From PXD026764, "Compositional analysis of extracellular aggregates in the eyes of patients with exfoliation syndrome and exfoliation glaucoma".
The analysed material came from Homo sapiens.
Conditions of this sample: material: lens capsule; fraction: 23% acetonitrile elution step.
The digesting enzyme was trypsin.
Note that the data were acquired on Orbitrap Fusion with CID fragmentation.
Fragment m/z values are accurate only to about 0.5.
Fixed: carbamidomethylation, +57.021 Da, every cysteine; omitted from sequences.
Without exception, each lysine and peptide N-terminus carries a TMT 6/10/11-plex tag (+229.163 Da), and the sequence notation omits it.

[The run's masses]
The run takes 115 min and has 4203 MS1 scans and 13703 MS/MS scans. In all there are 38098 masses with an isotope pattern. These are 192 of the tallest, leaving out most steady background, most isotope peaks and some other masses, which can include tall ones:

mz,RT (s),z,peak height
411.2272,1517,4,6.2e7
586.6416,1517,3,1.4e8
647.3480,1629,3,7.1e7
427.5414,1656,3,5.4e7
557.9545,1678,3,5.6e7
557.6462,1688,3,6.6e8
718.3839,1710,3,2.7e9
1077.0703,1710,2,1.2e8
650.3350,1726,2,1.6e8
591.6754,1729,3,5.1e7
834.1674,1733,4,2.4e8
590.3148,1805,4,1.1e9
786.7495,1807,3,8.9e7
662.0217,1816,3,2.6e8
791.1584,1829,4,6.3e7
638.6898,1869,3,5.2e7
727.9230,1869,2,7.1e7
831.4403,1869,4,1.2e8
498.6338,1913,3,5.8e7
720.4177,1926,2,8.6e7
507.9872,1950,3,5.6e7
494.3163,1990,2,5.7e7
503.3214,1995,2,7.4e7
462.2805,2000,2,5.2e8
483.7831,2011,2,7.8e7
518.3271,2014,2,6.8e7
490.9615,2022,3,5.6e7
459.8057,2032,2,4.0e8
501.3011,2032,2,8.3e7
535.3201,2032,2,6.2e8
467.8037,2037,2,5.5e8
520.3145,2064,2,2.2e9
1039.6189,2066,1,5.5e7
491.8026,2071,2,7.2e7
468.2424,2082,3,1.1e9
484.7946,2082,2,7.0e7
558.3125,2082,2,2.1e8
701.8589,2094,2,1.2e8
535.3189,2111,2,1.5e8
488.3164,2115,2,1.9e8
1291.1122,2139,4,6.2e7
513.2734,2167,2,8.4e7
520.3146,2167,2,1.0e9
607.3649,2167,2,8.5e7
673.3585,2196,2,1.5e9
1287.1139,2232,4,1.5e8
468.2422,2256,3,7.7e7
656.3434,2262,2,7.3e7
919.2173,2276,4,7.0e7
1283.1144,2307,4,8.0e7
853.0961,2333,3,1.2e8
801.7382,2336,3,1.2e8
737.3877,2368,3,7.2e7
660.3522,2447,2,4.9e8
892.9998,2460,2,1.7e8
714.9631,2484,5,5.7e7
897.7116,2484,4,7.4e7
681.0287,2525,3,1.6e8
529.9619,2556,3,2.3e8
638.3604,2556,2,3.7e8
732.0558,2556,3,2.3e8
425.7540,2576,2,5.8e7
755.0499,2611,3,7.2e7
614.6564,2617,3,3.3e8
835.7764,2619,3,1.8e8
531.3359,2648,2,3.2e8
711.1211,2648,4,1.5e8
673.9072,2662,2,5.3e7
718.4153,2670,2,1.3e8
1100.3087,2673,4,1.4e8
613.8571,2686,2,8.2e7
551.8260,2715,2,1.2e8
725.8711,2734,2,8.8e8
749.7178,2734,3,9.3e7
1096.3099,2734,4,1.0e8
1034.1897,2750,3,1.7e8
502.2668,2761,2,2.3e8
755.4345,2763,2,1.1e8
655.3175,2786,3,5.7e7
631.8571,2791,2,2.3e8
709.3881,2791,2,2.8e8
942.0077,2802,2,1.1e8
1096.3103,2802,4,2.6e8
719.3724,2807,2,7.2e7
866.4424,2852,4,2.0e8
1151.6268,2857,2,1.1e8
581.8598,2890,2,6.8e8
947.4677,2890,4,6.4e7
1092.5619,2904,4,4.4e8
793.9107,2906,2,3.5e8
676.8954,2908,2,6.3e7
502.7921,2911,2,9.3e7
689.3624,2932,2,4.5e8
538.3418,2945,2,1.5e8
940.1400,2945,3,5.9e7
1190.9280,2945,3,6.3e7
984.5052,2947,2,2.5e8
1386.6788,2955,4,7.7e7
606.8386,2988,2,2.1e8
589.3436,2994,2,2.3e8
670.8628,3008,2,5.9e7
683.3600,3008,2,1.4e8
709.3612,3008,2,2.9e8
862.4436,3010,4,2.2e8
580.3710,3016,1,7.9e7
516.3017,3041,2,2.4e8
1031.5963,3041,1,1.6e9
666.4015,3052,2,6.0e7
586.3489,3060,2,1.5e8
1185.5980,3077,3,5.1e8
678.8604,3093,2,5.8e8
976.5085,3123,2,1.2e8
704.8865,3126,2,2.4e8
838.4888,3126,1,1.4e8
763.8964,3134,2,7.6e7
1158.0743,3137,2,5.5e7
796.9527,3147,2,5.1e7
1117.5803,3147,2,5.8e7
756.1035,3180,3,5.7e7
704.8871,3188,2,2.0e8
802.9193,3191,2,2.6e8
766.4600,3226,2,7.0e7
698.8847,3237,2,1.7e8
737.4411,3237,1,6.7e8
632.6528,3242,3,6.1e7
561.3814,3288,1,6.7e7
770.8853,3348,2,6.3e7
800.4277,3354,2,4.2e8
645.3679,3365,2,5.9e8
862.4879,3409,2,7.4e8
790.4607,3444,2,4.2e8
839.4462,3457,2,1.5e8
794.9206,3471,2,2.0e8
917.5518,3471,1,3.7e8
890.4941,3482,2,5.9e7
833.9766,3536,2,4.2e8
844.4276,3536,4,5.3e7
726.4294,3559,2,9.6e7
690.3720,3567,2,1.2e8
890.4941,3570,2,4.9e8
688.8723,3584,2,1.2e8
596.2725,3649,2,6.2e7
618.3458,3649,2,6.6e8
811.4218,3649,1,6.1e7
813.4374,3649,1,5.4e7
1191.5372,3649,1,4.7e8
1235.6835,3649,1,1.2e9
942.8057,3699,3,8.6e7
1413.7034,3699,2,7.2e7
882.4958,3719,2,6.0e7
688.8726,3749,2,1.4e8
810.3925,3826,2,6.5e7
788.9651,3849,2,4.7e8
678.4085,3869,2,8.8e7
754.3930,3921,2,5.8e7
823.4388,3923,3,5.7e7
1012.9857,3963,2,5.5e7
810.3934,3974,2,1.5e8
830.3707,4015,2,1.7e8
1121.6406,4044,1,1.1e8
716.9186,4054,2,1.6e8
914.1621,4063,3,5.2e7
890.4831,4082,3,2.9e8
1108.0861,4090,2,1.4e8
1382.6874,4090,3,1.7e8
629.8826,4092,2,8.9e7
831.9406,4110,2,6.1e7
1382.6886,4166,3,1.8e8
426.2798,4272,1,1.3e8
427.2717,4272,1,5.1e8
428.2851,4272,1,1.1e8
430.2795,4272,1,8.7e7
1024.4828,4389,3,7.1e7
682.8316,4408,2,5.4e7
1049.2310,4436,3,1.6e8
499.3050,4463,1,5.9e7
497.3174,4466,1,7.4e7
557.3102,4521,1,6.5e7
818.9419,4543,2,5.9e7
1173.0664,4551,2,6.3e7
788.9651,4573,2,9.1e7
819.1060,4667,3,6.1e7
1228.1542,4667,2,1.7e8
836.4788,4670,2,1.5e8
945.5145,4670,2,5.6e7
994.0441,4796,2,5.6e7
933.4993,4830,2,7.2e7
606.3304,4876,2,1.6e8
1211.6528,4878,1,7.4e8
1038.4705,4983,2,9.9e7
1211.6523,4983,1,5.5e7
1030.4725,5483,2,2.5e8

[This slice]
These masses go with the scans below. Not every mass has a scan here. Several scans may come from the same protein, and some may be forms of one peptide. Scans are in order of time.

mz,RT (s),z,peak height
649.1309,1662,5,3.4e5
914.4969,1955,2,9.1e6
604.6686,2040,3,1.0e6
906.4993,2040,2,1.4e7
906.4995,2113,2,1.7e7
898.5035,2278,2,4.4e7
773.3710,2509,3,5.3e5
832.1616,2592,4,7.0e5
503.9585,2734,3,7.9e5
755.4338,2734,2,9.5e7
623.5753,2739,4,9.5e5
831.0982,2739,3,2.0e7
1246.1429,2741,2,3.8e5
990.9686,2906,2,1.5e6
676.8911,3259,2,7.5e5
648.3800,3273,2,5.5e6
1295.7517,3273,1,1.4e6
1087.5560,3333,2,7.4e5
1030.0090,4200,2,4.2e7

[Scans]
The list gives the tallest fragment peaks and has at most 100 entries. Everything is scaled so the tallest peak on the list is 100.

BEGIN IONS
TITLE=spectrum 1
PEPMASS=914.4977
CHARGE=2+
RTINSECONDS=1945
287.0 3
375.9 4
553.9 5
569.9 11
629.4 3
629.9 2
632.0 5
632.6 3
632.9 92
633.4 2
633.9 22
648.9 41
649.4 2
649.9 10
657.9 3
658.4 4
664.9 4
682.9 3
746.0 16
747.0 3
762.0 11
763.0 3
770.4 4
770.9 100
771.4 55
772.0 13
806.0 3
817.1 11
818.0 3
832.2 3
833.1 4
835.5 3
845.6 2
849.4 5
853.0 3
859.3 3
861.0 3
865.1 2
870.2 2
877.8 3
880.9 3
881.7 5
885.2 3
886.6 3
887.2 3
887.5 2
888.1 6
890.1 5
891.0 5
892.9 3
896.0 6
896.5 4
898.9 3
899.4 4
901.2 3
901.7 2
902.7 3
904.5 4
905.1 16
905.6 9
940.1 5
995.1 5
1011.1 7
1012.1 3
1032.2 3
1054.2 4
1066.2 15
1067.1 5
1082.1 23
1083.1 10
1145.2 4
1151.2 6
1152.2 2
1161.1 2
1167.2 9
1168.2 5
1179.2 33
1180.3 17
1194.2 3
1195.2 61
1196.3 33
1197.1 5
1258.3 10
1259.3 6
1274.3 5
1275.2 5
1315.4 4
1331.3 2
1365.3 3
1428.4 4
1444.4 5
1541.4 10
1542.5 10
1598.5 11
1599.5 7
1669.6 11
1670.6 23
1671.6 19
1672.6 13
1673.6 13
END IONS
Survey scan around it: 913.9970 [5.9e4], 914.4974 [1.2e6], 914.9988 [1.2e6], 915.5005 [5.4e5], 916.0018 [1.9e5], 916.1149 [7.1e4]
Peak annotations:
y(1) 375.9
y(4) 632.9
y(5) 746.0
y(6) 817.1
y(7) 888.1
y(9) 1032.2
y(10) 1145.2
y(11) 1258.3
y(12) 1315.4
y(13) 1428.4
y(14) 1541.4
y(14)^2 770.9
b(1) 287.0
b(4) 569.9
b(5) 682.9
b(7) 853.0
b(8) 940.1
b(9) 1011.1
b(10) 1082.1
b(11) 1195.2
b(13) 1365.3
y(7)-H2O 870.2
y(12)-H2O^2 648.9
y(14)-H2O^2 762.0
b(5)-H2O 664.9
a(11) 1167.2
precursor-H2O^2 905.1
y(5)+i 747.0
y(6)+i 818.0
b(9)+i 1012.1
b(10)+i 1083.1
b(11)+i 1196.3
y(11)+i 1259.3
y(14)+i 1542.5
Assignment: GP[Oxidation]P[Oxidation]GP[Oxidation]P[Oxidation]GSAALP[Oxidation]GSK
Chance of being right: 75%
Alternative assignments: another sequence or form - 25%

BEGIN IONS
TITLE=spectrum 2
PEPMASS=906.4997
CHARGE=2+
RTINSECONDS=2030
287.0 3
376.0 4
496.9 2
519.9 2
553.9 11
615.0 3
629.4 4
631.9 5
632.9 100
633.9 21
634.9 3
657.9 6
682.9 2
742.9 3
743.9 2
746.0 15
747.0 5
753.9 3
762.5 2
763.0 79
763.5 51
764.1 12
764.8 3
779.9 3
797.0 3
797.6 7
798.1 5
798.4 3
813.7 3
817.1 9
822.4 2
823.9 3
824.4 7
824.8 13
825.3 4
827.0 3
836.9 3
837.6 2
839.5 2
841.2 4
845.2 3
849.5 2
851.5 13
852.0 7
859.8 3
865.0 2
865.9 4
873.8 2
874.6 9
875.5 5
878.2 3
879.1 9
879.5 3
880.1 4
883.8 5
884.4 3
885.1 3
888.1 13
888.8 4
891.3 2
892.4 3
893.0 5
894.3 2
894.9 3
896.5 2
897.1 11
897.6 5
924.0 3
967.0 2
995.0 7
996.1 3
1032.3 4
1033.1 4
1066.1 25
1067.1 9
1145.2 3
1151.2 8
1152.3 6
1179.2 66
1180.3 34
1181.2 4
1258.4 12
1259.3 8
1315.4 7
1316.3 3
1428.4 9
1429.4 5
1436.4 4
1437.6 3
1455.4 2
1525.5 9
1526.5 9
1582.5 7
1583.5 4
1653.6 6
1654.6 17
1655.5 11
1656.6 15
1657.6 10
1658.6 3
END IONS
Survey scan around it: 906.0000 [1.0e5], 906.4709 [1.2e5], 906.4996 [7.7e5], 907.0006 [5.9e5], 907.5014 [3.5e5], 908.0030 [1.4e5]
Peak annotations:
y(1) 376.0
y(3) 519.9
y(4) 632.9
y(5) 746.0
y(6) 817.1
y(7) 888.1
y(9) 1032.3
y(10) 1145.2
y(11) 1258.4
y(12) 1315.4
y(13) 1428.4
y(14) 1525.5
y(14)^2 763.0
b(1) 287.0
b(3) 496.9
b(4) 553.9
b(8) 924.0
b(10) 1066.1
b(11) 1179.2
b(14) 1436.4
y(4)-H2O 615.0
a(11) 1151.2
precursor-H2O^2 897.1
y(4)+i 633.9
y(5)+i 747.0
b(10)+i 1067.1
b(11)+i 1180.3
y(11)+i 1259.3
y(12)+i 1316.3
y(13)+i 1429.4
b(14)+i 1437.6
y(14)+i 1526.5
Assignment: GPP[Oxidation]GP[Oxidation]P[Oxidation]GSAALP[Oxidation]GSK
Chance of being right: 85%
Alternative assignments: another sequence or form - 15%

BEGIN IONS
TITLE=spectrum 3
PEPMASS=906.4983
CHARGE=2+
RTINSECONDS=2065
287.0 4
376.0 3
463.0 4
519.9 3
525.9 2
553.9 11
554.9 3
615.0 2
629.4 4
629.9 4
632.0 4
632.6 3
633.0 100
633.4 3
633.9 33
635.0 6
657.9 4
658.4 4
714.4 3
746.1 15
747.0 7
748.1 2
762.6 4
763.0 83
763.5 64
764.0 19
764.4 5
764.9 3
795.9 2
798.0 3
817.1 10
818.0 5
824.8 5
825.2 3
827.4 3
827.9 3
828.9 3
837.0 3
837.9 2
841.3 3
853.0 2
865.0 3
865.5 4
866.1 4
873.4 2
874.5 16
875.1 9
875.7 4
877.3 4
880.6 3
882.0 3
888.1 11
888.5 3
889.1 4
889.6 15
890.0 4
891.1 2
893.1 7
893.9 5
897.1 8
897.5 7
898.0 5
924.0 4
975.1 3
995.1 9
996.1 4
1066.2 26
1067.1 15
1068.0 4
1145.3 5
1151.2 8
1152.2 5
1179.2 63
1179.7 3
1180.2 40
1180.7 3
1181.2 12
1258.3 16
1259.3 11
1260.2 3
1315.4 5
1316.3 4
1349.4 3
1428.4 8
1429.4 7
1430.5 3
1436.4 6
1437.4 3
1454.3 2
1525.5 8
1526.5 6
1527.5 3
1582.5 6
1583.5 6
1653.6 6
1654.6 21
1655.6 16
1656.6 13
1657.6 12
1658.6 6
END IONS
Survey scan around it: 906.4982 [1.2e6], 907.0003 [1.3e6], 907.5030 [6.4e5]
Same precursor as scan 2. Recurring here: scan 2's y(6), y(7), y(10), y(11), y(12), y(13), y(14) and y(14)^2.
Peak annotations:
y(1) 376.0
y(2) 463.0
y(3) 519.9
y(4) 633.0
y(5) 746.1
y(6) 817.1
y(7) 888.1
y(8) 975.1
y(10) 1145.3
y(11) 1258.3
y(12) 1315.4
y(13) 1428.4
y(14) 1525.5
y(14)^2 763.0
b(1) 287.0
b(4) 553.9
b(7) 837.0
b(8) 924.0
b(9) 995.1
b(10) 1066.2
b(11) 1179.2
b(13) 1349.4
b(14) 1436.4
y(4)-H2O 615.0
a(4) 525.9
a(11) 1151.2
precursor-H2O^2 897.1
b(4)+i 554.9
y(5)+i 747.0
y(6)+i 818.0
b(9)+i 996.1
b(10)+i 1067.1
y(11)+i 1259.3
y(12)+i 1316.3
y(13)+i 1429.4
b(14)+i 1437.4
y(14)+i 1526.5
Assignment: GPP[Oxidation]GP[Oxidation]P[Oxidation]GSAALP[Oxidation]GSK
Chance of being right: 70%
Alternative assignments: another sequence or form - 30%

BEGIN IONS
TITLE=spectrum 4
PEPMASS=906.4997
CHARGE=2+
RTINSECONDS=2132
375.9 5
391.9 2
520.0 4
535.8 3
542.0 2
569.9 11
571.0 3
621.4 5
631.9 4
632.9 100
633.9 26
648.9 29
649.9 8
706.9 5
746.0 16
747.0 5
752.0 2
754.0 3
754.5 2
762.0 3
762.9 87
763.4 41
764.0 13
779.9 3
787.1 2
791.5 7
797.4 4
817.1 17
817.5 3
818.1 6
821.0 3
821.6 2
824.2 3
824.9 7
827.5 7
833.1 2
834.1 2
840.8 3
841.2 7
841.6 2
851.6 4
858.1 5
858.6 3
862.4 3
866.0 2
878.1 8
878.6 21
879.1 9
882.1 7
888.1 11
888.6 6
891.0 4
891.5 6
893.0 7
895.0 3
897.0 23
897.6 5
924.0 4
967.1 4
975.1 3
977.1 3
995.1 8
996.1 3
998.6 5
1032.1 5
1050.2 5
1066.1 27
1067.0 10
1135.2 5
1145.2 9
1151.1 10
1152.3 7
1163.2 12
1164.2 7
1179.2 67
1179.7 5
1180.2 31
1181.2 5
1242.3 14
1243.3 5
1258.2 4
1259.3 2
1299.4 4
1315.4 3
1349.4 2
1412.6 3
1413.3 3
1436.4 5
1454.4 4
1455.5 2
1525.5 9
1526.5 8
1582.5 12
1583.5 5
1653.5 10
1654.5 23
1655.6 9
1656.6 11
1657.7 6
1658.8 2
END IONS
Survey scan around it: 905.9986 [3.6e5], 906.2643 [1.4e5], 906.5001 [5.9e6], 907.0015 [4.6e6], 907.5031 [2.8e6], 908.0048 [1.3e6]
The same precursor as scan 2, but 2 min later. A modification may sit on another residue here, which would move the fragments between the two sites. The peaks in common include that scan's y(1), y(3), y(4), y(6), y(7), y(10), y(14) and y(14)^2.
Peak annotations:
y(1) 375.9
y(3) 520.0
y(4) 632.9
y(6) 817.1
y(7) 888.1
y(8) 975.1
y(10) 1145.2
y(11) 1242.3
y(11)^2 621.4
y(12) 1299.4
y(14) 1525.5
y(14)^2 762.9
b(4) 569.9
b(6) 779.9
b(8) 924.0
b(9) 995.1
b(10) 1066.1
b(11) 1179.2
b(13) 1349.4
b(14) 1436.4
b(5)-H2O 648.9
b(6)-H2O 762.0
b(9)-H2O 977.1
a(4) 542.0
a(6) 752.0
precursor-H2O^2 897.0
b(4)+i 571.0
y(4)+i 633.9
b(5)-H2O+i 649.9
b(9)+i 996.1
b(10)+i 1067.0
y(11)+i 1243.3
y(14)+i 1526.5
Assignment: GP[Oxidation]P[Oxidation]GPP[Oxidation]GSAALP[Oxidation]GSK
Chance of being right: 70%
Alternative assignments: another sequence or form - 30%

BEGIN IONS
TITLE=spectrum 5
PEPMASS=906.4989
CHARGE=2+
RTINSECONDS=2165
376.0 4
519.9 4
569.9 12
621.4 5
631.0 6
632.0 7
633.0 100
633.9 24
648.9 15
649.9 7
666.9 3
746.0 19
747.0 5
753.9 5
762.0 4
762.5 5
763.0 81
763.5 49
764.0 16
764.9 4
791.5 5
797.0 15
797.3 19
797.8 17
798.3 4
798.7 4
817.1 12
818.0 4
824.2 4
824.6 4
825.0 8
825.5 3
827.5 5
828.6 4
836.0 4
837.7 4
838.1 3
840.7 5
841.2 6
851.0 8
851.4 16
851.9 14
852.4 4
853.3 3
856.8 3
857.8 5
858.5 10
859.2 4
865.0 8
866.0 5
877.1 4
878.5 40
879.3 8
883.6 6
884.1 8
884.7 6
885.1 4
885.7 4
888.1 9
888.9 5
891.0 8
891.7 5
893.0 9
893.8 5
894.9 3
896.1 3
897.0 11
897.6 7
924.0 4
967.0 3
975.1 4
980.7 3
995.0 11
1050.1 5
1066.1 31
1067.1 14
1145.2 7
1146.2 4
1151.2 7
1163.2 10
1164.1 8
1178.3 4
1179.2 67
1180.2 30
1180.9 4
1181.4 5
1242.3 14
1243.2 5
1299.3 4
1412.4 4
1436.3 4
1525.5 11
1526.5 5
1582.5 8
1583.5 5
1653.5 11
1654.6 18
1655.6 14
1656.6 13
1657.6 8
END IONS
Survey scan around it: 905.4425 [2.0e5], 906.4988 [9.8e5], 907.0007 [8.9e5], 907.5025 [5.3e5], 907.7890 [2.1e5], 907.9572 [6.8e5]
The same precursor as scan 2, but 2 min later. A modification may sit on another residue here, which would move the fragments between the two sites. The peaks in common include scan 2's y(3), y(4), y(5), y(6), y(7), y(10), y(14) and y(14)^2.
Peak annotations:
y(1) 376.0
y(3) 519.9
y(4) 633.0
y(5) 746.0
y(6) 817.1
y(7) 888.1
y(8) 975.1
y(10) 1145.2
y(11) 1242.3
y(12) 1299.3
y(13) 1412.4
y(14) 1525.5
y(14)^2 763.0
b(4) 569.9
b(5) 666.9
b(8) 924.0
b(9) 995.0
b(10) 1066.1
b(11) 1179.2
b(14) 1436.3
b(5)-H2O 648.9
b(6)-H2O 762.0
precursor-H2O^2 897.0
y(4)+i 633.9
b(5)-H2O+i 649.9
y(5)+i 747.0
y(6)+i 818.0
y(7)+i 888.9
b(10)+i 1067.1
y(10)+i 1146.2
b(11)+i 1180.2
y(11)+i 1243.2
y(14)+i 1526.5
Assignment: GP[Oxidation]P[Oxidation]GPP[Oxidation]GSAALP[Oxidation]GSK
Chance of being right: 70%
Alternative assignments: another sequence or form - 30%

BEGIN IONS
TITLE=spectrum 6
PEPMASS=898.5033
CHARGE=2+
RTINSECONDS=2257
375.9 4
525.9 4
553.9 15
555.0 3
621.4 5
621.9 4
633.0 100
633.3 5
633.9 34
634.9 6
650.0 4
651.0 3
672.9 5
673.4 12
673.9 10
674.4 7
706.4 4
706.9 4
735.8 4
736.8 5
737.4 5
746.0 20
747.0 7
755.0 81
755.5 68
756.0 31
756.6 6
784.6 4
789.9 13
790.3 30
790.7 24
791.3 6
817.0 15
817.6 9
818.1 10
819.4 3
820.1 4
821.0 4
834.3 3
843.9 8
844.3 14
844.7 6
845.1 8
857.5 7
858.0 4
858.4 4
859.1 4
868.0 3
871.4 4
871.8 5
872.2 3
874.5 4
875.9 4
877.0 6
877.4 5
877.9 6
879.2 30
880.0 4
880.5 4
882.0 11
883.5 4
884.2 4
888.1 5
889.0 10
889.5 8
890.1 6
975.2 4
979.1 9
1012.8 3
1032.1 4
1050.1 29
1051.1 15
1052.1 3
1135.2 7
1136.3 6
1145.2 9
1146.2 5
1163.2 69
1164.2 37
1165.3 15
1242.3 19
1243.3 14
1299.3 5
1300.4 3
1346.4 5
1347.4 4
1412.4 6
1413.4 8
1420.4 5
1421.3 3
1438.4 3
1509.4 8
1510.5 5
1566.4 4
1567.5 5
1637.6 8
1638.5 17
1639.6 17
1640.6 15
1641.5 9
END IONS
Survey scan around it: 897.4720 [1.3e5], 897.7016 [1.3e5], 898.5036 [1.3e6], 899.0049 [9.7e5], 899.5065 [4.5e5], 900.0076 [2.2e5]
Against scan 2, the neutral mass is about 15.99 Da lighter. The peaks in common include that scan's b(4), y(1), y(4) and y(7). Moved by the same mass: scan 2's b(10) to 1050.1, b(11) to 1163.2, b(14) to 1420.4, y(11) to 1242.3, y(12) to 1299.3.
Peak annotations:
y(1) 375.9
y(4) 633.0
y(7) 888.1
y(8) 975.2
y(11) 1242.3
y(12) 1299.3
y(13) 1412.4
y(14) 1509.4
y(14)^2 755.0
b(4) 553.9
b(9) 979.1
b(10) 1050.1
b(11) 1163.2
b(14) 1420.4
a(4) 525.9
y(5) or b(6)-H2O 746.0
y(10) or b(11)-H2O 1145.2
precursor-H2O^2 889.0
b(4)+i 555.0
b(10)+i 1051.1
b(11)+i 1164.2
y(11)+i 1243.3
y(12)+i 1300.4
b(14)+i 1421.3
y(14)+i 1510.5
Assignment: GPP[Oxidation]GPP[Oxidation]GSAALP[Oxidation]GSK
Chance of being right: 70%
Alternative assignments: another sequence or form - 30%

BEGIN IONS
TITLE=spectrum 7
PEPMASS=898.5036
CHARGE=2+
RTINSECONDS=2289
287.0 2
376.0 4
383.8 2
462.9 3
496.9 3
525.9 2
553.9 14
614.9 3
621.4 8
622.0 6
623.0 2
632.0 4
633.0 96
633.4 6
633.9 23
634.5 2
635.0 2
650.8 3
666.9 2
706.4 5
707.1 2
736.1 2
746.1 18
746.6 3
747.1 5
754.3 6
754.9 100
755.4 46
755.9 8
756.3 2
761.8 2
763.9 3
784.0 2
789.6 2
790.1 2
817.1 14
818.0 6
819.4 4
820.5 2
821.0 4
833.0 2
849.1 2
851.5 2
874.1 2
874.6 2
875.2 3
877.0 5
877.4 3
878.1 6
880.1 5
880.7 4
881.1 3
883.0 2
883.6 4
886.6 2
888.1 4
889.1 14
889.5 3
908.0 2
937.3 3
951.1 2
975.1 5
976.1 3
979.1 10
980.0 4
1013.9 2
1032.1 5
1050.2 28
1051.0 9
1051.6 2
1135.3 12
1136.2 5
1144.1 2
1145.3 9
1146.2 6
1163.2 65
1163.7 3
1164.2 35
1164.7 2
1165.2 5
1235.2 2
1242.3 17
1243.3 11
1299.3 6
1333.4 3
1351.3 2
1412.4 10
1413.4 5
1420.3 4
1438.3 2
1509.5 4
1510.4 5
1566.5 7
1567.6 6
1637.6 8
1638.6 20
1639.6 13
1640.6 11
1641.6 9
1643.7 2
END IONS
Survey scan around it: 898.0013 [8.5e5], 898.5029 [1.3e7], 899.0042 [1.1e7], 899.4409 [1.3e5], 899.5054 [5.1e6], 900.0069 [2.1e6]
Against scan 2, this peptide measures about 15.99 Da lighter. The peaks in common include that scan's b(3), b(4), y(1), y(6), y(7) and y(10). Moved by the same mass: scan 2's b(10) to 1050.2, b(11) to 1163.2, b(14) to 1420.3, y(11) to 1242.3, y(12) to 1299.3.
Peak annotations:
y(1) 376.0
y(2) 462.9
y(6) 817.1
y(7) 888.1
y(10) 1145.3
y(11) 1242.3
y(12) 1299.3
y(13) 1412.4
y(14) 1509.5
y(14)^2 754.9
b(3) 496.9
b(4) 553.9
b(7) 821.0
b(9) 979.1
b(10) 1050.2
b(11) 1163.2
b(13) 1333.4
b(14) 1420.3
a(4) 525.9
a(8) 880.1
a(11) 1135.3
y(4) or b(5)-H2O 633.0
y(5) or b(6)-H2O 746.1
precursor-H2O^2 889.1
y(6)+i 818.0
b(9)+i 980.0
b(10)+i 1051.0
y(10)+i 1146.2
y(11)+i 1243.3
y(13)+i 1413.4
Assignment: GPP[Oxidation]GPP[Oxidation]GSAALP[Oxidation]GSK
Chance of being right: 70%
Alternative assignments: another sequence or form - 30%

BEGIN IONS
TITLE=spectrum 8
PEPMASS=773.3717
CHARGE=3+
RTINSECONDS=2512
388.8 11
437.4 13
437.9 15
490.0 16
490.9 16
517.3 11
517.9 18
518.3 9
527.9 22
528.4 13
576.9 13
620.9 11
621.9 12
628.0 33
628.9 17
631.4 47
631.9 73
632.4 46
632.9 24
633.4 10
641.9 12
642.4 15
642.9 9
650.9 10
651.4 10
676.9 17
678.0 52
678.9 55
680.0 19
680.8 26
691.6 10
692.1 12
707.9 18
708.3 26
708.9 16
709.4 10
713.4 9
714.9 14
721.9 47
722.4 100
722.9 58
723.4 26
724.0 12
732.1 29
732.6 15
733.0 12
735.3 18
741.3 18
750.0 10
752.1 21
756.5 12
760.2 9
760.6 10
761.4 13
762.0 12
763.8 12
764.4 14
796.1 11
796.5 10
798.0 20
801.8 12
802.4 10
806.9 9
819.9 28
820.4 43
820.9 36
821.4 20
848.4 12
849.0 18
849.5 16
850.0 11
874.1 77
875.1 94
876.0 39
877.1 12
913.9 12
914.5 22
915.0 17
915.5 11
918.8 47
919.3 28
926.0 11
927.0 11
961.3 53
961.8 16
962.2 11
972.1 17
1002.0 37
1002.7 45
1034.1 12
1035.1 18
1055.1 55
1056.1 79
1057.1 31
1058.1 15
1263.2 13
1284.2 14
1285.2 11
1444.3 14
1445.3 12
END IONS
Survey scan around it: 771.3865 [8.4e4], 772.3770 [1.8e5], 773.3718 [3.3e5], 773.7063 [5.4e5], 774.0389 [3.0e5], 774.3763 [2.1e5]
Peak annotations:
y(2) 490.9
y(3) 621.9
y(4) 678.9
y(6) 875.1
y(7) 1035.1
y(9) 1263.2
y(9)^2 631.9
y(11)^2 760.6
b(5) 798.0
b(6) 926.0
b(7) 1055.1
b(10)^2 722.4
b(12)^2 820.4
y(4)+i 680.0
y(6)+i 876.0
Assignment: HSQTDQEPMCPVGMN[Deamidated]K
Chance of being right: 85%
Alternative assignments: another sequence or form - 15%

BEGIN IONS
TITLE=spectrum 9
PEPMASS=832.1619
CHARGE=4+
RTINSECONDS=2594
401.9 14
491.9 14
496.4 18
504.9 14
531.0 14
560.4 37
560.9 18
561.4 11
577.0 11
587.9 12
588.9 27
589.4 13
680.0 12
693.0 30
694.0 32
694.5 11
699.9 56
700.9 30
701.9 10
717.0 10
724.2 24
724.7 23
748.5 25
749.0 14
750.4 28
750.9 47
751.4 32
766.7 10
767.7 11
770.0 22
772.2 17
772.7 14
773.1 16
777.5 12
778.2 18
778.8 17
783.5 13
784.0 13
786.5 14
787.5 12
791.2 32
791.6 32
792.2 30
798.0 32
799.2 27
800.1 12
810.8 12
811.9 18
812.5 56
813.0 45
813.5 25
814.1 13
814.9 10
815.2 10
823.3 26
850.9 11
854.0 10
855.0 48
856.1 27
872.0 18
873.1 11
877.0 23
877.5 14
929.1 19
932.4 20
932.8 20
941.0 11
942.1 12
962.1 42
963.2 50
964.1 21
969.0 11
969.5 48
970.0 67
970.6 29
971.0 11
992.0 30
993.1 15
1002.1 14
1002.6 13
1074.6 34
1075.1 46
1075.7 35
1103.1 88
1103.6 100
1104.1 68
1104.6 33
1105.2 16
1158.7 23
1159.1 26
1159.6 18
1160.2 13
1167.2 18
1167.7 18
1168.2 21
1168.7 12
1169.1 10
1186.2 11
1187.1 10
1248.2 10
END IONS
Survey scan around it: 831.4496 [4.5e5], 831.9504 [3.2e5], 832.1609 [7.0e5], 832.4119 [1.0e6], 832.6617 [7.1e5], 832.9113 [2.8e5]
Peak annotations:
y(17)^2 813.0
y(18)^2 877.5
y(20)^2 970.0
y(22)^2 1075.1
y(23)^2 1103.6
y(24)^2 1167.7
b(9)^2 560.9
b(10)^2 589.4
b(12)^2 694.5
Assignment: GDEGPIGHQGPIGQEGAPGRP[Oxidation]GSP[Oxidation]GLP[Oxidation]GMP[Oxidation]GR
Chance of being right: 35%
Alternative assignments: GDEGPIGHQGPIGQEGAPGRP[Oxidation]GSPGLP[Oxidation]GM[Oxidation]P[Oxidation]GR - 15%; GDEGPIGHQGPIGQEGAPGRP[Oxidation]GSP[Oxidation]GLPGM[Oxidation]P[Oxidation]GR - 5%; GDEGPIGHQGPIGQEGAPGRP[Oxidation]GSP[Oxidation]GLP[Oxidation]GM[Oxidation]PGR - 5%; another sequence or form - 40%
Too few site-determining ions to place the modification firmly.

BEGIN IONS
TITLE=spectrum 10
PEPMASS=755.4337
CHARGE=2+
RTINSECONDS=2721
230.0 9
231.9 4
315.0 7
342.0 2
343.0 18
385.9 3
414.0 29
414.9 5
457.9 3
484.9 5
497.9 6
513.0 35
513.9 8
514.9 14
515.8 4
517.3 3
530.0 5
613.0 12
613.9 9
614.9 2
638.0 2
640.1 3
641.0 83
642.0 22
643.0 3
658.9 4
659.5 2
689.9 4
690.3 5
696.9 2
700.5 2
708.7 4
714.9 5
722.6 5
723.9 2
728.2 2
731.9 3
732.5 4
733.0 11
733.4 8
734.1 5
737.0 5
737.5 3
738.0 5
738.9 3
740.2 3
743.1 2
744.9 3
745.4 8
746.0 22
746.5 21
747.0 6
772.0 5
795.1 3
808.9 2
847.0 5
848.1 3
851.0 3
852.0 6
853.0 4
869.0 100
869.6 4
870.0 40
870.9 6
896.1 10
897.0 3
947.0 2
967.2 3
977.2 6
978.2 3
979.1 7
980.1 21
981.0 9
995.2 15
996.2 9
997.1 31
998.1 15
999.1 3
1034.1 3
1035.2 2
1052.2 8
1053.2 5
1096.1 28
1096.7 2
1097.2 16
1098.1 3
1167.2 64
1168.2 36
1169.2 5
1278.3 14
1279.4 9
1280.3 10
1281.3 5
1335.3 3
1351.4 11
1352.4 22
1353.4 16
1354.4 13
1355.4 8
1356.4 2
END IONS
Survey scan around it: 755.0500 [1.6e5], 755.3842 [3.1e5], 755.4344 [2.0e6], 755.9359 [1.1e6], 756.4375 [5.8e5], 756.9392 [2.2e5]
Peak annotations:
y(2) 231.9
y(4) 457.9
y(5) 514.9
y(7) 714.9
y(8) 772.0
y(9) 869.0
y(10) 997.1
y(11) 1096.1
y(12) 1167.2
b(1) 343.0
b(2) 414.0
b(3) 513.0
b(4) 641.0
b(5) 738.0
b(6) 795.1
b(7) 896.1
b(8) 995.2
b(9) 1052.2
b(11) 1278.3
b(12) 1335.3
y(5)-NH3 497.9
y(7)-H2O 696.9
y(9)-NH3 852.0
y(10)-H2O 979.1
y(10)-NH3 980.1
b(8)-H2O 977.2
a(2) 385.9
a(3) 484.9
a(4) 613.0
precursor-H2O^2 746.0
b(2)+i 414.9
b(3)+i 513.9
y(5)+i 515.8
b(4)+i 642.0
b(5)+i 738.9
y(9)-NH3+i 853.0
b(7)+i 897.0
y(10)-NH3+i 981.0
b(8)+i 996.2
y(10)+i 998.1
b(9)+i 1053.2
y(12)+i 1168.2
b(11)+i 1279.4
Assignment: IAVQPGTVGPQ[Deamidated]GR
Chance of being right: 95%

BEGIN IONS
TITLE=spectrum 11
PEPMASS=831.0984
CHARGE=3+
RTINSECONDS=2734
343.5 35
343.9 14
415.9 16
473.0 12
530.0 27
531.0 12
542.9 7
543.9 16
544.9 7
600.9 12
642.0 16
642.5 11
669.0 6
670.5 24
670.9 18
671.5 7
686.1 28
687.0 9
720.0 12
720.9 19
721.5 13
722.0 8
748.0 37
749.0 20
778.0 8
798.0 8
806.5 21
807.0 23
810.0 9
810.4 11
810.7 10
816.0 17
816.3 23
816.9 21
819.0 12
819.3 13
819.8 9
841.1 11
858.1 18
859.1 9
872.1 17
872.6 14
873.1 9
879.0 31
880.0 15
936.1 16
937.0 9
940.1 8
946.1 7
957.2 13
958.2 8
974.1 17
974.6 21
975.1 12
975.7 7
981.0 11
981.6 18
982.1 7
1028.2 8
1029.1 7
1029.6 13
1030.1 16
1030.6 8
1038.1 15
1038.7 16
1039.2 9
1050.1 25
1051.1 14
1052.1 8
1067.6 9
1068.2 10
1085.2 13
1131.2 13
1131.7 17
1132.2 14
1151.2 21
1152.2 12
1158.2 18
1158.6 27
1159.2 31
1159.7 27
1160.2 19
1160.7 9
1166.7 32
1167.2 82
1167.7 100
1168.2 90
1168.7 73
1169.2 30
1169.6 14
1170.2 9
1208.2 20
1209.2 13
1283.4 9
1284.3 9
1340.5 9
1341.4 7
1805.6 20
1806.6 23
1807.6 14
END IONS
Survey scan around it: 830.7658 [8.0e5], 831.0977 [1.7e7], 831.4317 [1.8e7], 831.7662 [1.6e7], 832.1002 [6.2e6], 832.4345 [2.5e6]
Peak annotations:
y(2) 473.0
y(3) 530.0
y(4) 686.1
y(4)^2 343.5
y(6) 858.1
y(7) 957.2
y(8) 1028.2
y(9) 1085.2
y(9)^2 542.9
y(11) 1283.4
y(11)^2 642.0
y(12) 1340.5
y(12)^2 670.5
y(13)^2 720.9
y(14)^2 778.0
y(15)^2 806.5
y(16)^2 872.1
y(17)^2 946.1
y(18)^2 974.6
y(19)^2 1038.7
b(2) 415.9
b(3) 543.9
b(4) 600.9
b(5) 748.0
b(6) 879.0
b(7) 936.1
b(8) 1050.1
b(9) 1151.2
b(10) 1208.2
b(17) 1805.6
b(18)^2 981.6
y(4)-NH3 669.0
y(3)+i 531.0
b(3)+i 544.9
y(4)+i 687.0
b(5)+i 749.0
y(6)+i 859.1
b(6)+i 880.0
b(7)+i 937.0
y(7)+i 958.2
b(8)+i 1051.1
b(9)+i 1152.2
b(10)+i 1209.2
y(11)+i 1284.3
y(12)+i 1341.4
b(17)+i 1806.6
Assignment: GEQGFMGNTGPTGAVGDRGPK
Chance of being right: 99%

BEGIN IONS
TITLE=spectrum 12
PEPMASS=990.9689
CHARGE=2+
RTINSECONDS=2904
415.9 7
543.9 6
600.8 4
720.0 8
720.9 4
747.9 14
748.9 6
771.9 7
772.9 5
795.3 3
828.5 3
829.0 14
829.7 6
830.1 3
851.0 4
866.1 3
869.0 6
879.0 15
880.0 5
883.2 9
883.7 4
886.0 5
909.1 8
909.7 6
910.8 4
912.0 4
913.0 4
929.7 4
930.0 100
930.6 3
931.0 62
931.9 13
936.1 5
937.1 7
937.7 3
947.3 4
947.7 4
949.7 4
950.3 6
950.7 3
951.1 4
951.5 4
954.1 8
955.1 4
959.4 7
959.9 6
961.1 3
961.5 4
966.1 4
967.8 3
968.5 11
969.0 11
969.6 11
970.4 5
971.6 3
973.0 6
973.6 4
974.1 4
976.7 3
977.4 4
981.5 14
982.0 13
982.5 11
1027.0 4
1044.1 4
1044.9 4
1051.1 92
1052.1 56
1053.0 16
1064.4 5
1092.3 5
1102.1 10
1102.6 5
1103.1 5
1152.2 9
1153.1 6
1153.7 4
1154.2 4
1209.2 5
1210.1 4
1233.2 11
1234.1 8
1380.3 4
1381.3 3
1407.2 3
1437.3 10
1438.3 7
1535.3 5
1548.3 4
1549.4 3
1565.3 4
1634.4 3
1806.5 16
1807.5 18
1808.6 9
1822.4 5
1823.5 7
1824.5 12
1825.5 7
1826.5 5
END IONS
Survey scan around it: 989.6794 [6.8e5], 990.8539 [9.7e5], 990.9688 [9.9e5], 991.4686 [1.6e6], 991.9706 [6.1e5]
Against scan 11, the neutral mass is about 510.35 Da lighter. Recurring here: scan 11's b(2), b(3), b(4), b(5), b(6) and b(7).
Peak annotations:
y(8) 771.9
y(9) 829.0
y(10) 930.0
y(12) 1102.1
y(13) 1233.2
y(14) 1380.3
y(15) 1437.3
y(16) 1565.3
b(2) 415.9
b(3) 543.9
b(4) 600.8
b(5) 747.9
b(6) 879.0
b(7) 936.1
b(8) 1051.1
b(9) 1152.2
b(10) 1209.2
b(12) 1407.2
b(14) 1535.3
b(15) 1634.4
b(17) 1806.5
y(10)-H2O 912.0
y(11)-H2O 1027.0
y(16)-NH3 1548.3
a(5) 720.0
a(6) 851.0
precursor-H2O^2 981.5
b(5)+i 748.9
b(6)+i 880.0
b(8)+i 1052.1
b(9)+i 1153.1
b(10)+i 1210.1
y(13)+i 1234.1
y(14)+i 1381.3
y(15)+i 1438.3
y(16)-NH3+i 1549.4
b(17)+i 1807.5
Assignment: GEQGFMGN[Deamidated]TGPTGAVGDR
Chance of being right: 95%

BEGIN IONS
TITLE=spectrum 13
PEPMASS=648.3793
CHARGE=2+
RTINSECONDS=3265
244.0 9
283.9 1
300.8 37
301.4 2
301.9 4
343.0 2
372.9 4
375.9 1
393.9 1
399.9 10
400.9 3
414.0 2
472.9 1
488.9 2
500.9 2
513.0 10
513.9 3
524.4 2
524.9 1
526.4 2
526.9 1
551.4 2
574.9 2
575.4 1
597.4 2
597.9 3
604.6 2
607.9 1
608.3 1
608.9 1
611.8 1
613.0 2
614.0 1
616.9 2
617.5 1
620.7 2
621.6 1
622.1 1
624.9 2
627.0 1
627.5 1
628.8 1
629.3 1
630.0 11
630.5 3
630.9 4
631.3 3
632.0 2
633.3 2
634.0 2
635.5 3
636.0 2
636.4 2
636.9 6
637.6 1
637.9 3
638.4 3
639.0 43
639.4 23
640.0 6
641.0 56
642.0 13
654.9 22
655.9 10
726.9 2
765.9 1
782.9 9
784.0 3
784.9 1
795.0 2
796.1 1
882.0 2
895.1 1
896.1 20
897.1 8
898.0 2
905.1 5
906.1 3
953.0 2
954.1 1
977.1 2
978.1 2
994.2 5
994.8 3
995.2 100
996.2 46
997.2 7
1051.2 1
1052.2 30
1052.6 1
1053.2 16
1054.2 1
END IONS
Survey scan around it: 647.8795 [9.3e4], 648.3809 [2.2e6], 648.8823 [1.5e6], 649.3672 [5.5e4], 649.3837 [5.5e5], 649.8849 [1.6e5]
Compared with scan 10, the neutral mass is about 214.11 Da lighter. Shared peaks include that scan's b(1), b(3), b(4), b(6), b(7), b(8) and b(9). Moved by the same mass: scan 10's y(4) to 244.0 (y(2) here), y(5) to 300.8 (y(3) here), y(7) to 500.9 (y(5) here), y(9) to 654.9 (y(7) here), y(10) to 782.9 (y(8) here).
Peak annotations:
y(2) 244.0
y(3) 300.8
y(4) 399.9
y(5) 500.9
y(7) 654.9
y(8) 782.9
y(10) 953.0
b(1) 343.0
b(3) 513.0
b(4) 641.0
b(6) 795.0
b(7) 896.1
b(8) 995.2
b(9) 1052.2
y(7)-H2O 636.9
b(8)-H2O 977.1
precursor-H2O^2 639.0
y(4)+i 400.9
b(3)+i 513.9
b(4)+i 642.0
y(7)+i 655.9
y(8)+i 784.0
b(6)+i 796.1
b(7)+i 897.1
y(10)+i 954.1
b(8)+i 996.2
Assignment: IAVQPGTVGPQ
Chance of being right: 95%

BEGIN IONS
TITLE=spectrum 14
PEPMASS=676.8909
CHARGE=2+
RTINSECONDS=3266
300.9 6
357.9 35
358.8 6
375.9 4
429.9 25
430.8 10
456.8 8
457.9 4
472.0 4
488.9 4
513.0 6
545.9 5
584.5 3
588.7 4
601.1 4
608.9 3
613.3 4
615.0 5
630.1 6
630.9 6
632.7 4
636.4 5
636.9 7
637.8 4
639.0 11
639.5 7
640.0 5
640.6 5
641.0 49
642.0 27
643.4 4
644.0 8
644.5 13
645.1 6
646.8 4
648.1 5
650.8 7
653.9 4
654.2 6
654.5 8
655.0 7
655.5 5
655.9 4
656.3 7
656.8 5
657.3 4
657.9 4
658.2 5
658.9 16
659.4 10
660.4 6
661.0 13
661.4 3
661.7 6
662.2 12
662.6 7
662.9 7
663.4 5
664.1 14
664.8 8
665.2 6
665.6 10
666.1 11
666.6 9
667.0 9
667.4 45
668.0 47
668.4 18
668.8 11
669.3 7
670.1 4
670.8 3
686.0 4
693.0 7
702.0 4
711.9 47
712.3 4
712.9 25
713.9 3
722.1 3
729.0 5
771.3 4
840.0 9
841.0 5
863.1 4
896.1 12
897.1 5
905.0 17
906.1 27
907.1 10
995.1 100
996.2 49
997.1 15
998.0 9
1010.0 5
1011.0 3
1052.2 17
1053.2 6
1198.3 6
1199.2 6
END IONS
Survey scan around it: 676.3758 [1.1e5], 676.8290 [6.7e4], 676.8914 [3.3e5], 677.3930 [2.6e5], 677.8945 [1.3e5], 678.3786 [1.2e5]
Relative to scan 13, the neutral mass is about 57.02 Da heavier. Recurring here: scan 13's b(3), b(4), b(7), b(8) and b(9). Moved by the same mass: scan 13's y(2) to 300.9 (y(3) here), y(3) to 357.9 (y(4) here), y(4) to 456.8 (y(5) here), y(7) to 711.9 (y(8) here), y(8) to 840.0 (y(9) here).
Peak annotations:
y(3) 300.9
y(4) 357.9
y(5) 456.8
y(7) 615.0
y(8) 711.9
y(9) 840.0
b(3) 513.0
b(4) 641.0
b(7) 896.1
b(8) 995.1
b(9) 1052.2
precursor-H2O^2 668.0
y(4)+i 358.8
b(4)+i 642.0
y(9)+i 841.0
b(7)+i 897.1
b(8)+i 996.2
b(9)+i 1053.2
Assignment: IAVQPGTVGPQG
Chance of being right: 85%
Alternative assignments: another sequence or form - 15%

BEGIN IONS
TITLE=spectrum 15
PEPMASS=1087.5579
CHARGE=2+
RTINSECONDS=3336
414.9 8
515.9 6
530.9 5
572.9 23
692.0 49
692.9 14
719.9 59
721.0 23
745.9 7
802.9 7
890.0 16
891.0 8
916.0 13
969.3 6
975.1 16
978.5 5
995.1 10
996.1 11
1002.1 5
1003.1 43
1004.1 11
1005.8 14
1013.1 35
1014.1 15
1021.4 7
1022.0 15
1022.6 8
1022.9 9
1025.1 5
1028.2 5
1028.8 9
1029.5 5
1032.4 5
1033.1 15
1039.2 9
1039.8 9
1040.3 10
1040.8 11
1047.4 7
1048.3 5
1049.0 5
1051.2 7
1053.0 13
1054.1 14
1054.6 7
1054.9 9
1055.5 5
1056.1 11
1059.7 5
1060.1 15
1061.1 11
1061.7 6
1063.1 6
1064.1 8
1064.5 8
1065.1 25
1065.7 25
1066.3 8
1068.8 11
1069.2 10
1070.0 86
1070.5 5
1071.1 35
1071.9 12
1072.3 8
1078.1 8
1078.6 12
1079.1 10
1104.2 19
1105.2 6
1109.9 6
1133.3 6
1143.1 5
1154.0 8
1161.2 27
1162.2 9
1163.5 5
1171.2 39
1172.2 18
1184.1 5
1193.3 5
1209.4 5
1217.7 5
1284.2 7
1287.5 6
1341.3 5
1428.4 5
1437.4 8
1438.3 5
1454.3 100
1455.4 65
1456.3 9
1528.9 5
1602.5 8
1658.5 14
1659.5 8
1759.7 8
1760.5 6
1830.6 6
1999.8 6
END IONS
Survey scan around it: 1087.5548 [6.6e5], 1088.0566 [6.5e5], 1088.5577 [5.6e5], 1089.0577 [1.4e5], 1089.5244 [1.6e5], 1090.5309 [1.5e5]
Peak annotations:
y(5) 530.9
y(9) 916.0
y(10) 1013.1
y(11) 1070.0
y(12) 1171.2
y(13) 1284.2
y(14) 1341.3
y(15) 1454.3
y(17) 1658.5
y(18) 1759.7
b(2) 414.9
b(3) 515.9
b(4) 572.9
b(5) 719.9
b(7) 890.0
b(8) 1003.1
b(9) 1104.2
b(10) 1161.2
b(13) 1428.4
b(19) 1999.8
y(10)-H2O 995.1
y(10)-NH3 996.1
y(15)-NH3 1437.4
a(5) 692.0
a(8) 975.1
precursor-H2O^2 1078.1
b(5)+i 721.0
b(7)+i 891.0
b(8)+i 1004.1
y(10)+i 1014.1
b(9)+i 1105.2
b(10)+i 1162.2
y(12)+i 1172.2
y(15)-NH3+i 1438.3
y(15)+i 1455.4
y(17)+i 1659.5
y(18)+i 1760.5
Assignment: GQTGFP[Oxidation]GLTGPP[Oxidation]GSQGELGR
Chance of being right: 70%
Alternative assignments: another sequence or form - 30%

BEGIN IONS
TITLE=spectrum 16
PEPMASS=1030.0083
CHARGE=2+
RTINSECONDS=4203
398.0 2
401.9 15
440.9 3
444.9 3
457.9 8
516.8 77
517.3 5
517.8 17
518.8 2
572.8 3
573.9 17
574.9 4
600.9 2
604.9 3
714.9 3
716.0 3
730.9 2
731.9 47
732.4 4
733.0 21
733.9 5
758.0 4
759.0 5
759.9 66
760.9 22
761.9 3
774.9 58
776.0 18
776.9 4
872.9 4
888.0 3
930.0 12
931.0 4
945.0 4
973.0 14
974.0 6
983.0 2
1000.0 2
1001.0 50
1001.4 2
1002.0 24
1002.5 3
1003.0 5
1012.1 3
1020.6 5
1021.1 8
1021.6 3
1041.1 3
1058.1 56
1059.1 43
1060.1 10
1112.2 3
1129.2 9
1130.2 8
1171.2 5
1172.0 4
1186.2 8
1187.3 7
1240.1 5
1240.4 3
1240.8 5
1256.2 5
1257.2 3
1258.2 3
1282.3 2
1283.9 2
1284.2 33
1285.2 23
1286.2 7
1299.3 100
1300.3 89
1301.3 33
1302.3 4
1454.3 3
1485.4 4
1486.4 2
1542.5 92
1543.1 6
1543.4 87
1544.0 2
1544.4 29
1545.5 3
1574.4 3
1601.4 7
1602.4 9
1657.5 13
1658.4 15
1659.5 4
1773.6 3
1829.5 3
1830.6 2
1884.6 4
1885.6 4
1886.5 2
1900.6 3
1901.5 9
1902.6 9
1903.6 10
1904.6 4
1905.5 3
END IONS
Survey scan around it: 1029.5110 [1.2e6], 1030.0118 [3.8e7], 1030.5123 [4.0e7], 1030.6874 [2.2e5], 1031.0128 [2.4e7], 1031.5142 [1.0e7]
Peak annotations:
y(4) 457.9
y(5) 604.9
y(7) 774.9
y(8) 888.0
y(9) 945.0
y(10) 1058.1
y(11) 1129.2
y(12) 1186.2
y(13) 1299.3
y(14) 1485.4
y(15) 1542.5
y(16) 1657.5
b(2) 401.9
b(3) 516.8
b(4) 573.9
b(5) 759.9
b(6) 872.9
b(7) 930.0
b(8) 1001.0
b(10) 1171.2
b(11) 1284.2
b(13) 1454.3
b(14) 1601.4
b(17) 1884.6
y(4)-NH3 440.9
y(7)-NH3 758.0
y(10)-NH3 1041.1
y(11)-NH3 1112.2
y(13)-NH3 1282.3
b(8)-H2O 983.0
a(5) 731.9
a(8) 973.0
a(11) 1256.2
precursor-H2O^2 1020.6
b(4)+i 574.9
b(5)+i 760.9
y(7)+i 776.0
b(7)+i 931.0
y(10)+i 1059.1
y(11)+i 1130.2
b(10)+i 1172.0
y(12)+i 1187.3
b(11)+i 1285.2
y(13)+i 1300.3
y(14)+i 1486.4
y(16)+i 1658.4
b(17)+i 1885.6
Assignment: GDDGWP[Oxidation]GAP[Oxidation]GLP[Oxidation]GFP[Oxidation]GLR
Chance of being right: 75%
Alternative assignments: another sequence or form - 25%

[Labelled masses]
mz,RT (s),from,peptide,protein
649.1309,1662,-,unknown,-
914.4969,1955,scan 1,GP[Oxidation]P[Oxidation]GP[Oxidation]P[Oxidation]GSAALP[Oxidation]GSK (uncertain),"COL4A2, if the peptide is right"
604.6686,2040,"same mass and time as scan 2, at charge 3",GPP[Oxidation]GP[Oxidation]P[Oxidation]GSAALP[Oxidation]GSK,COL4A2
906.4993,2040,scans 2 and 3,GPP[Oxidation]GP[Oxidation]P[Oxidation]GSAALP[Oxidation]GSK,COL4A2
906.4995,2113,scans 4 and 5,GP[Oxidation]P[Oxidation]GPP[Oxidation]GSAALP[Oxidation]GSK (uncertain),"COL4A2, if the peptide is right"
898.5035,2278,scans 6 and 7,GPP[Oxidation]GPP[Oxidation]GSAALP[Oxidation]GSK (uncertain),"COL4A2, if the peptide is right"
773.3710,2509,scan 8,HSQTDQEPMCPVGMN[Deamidated]K,COL4A2
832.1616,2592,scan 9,GDEGPIGHQGPIGQEGAPGRP[Oxidation]GSP[Oxidation]GLP[Oxidation]GMP[Oxidation]GR (only a guess),"COL4A2, if the peptide is right"
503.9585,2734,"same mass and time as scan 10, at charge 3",IAVQPGTVGPQ[Deamidated]GR,COL4A2
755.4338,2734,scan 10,IAVQPGTVGPQ[Deamidated]GR,COL4A2
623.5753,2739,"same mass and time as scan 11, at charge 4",GEQGFMGNTGPTGAVGDRGPK,COL4A2
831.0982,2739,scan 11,GEQGFMGNTGPTGAVGDRGPK,COL4A2
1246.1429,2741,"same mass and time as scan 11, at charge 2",GEQGFMGNTGPTGAVGDRGPK,COL4A2
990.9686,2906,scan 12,GEQGFMGN[Deamidated]TGPTGAVGDR,COL4A2
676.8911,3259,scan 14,IAVQPGTVGPQG,COL4A2
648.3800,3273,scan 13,IAVQPGTVGPQ,COL4A2
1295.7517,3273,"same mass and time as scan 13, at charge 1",IAVQPGTVGPQ,COL4A2
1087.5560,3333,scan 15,GQTGFP[Oxidation]GLTGPP[Oxidation]GSQGELGR (uncertain),"COL4A2, if the peptide is right"
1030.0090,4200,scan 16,GDDGWP[Oxidation]GAP[Oxidation]GLP[Oxidation]GFP[Oxidation]GLR (uncertain),"COL4A2, if the peptide is right"

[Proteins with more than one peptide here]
- Scans 2, 8, 10, 11, 12, 13 and 14: 7 peptides of Collagen alpha-2(IV) chain (COL4A2, P08572). These scans cover residues 1296-1310, 1350-1370, 1397-1409 and 1495-1510 of its 1712 residues. Scans 1, 3, 4, 5, 6, 7, 9, 15 and 16 may belong here too.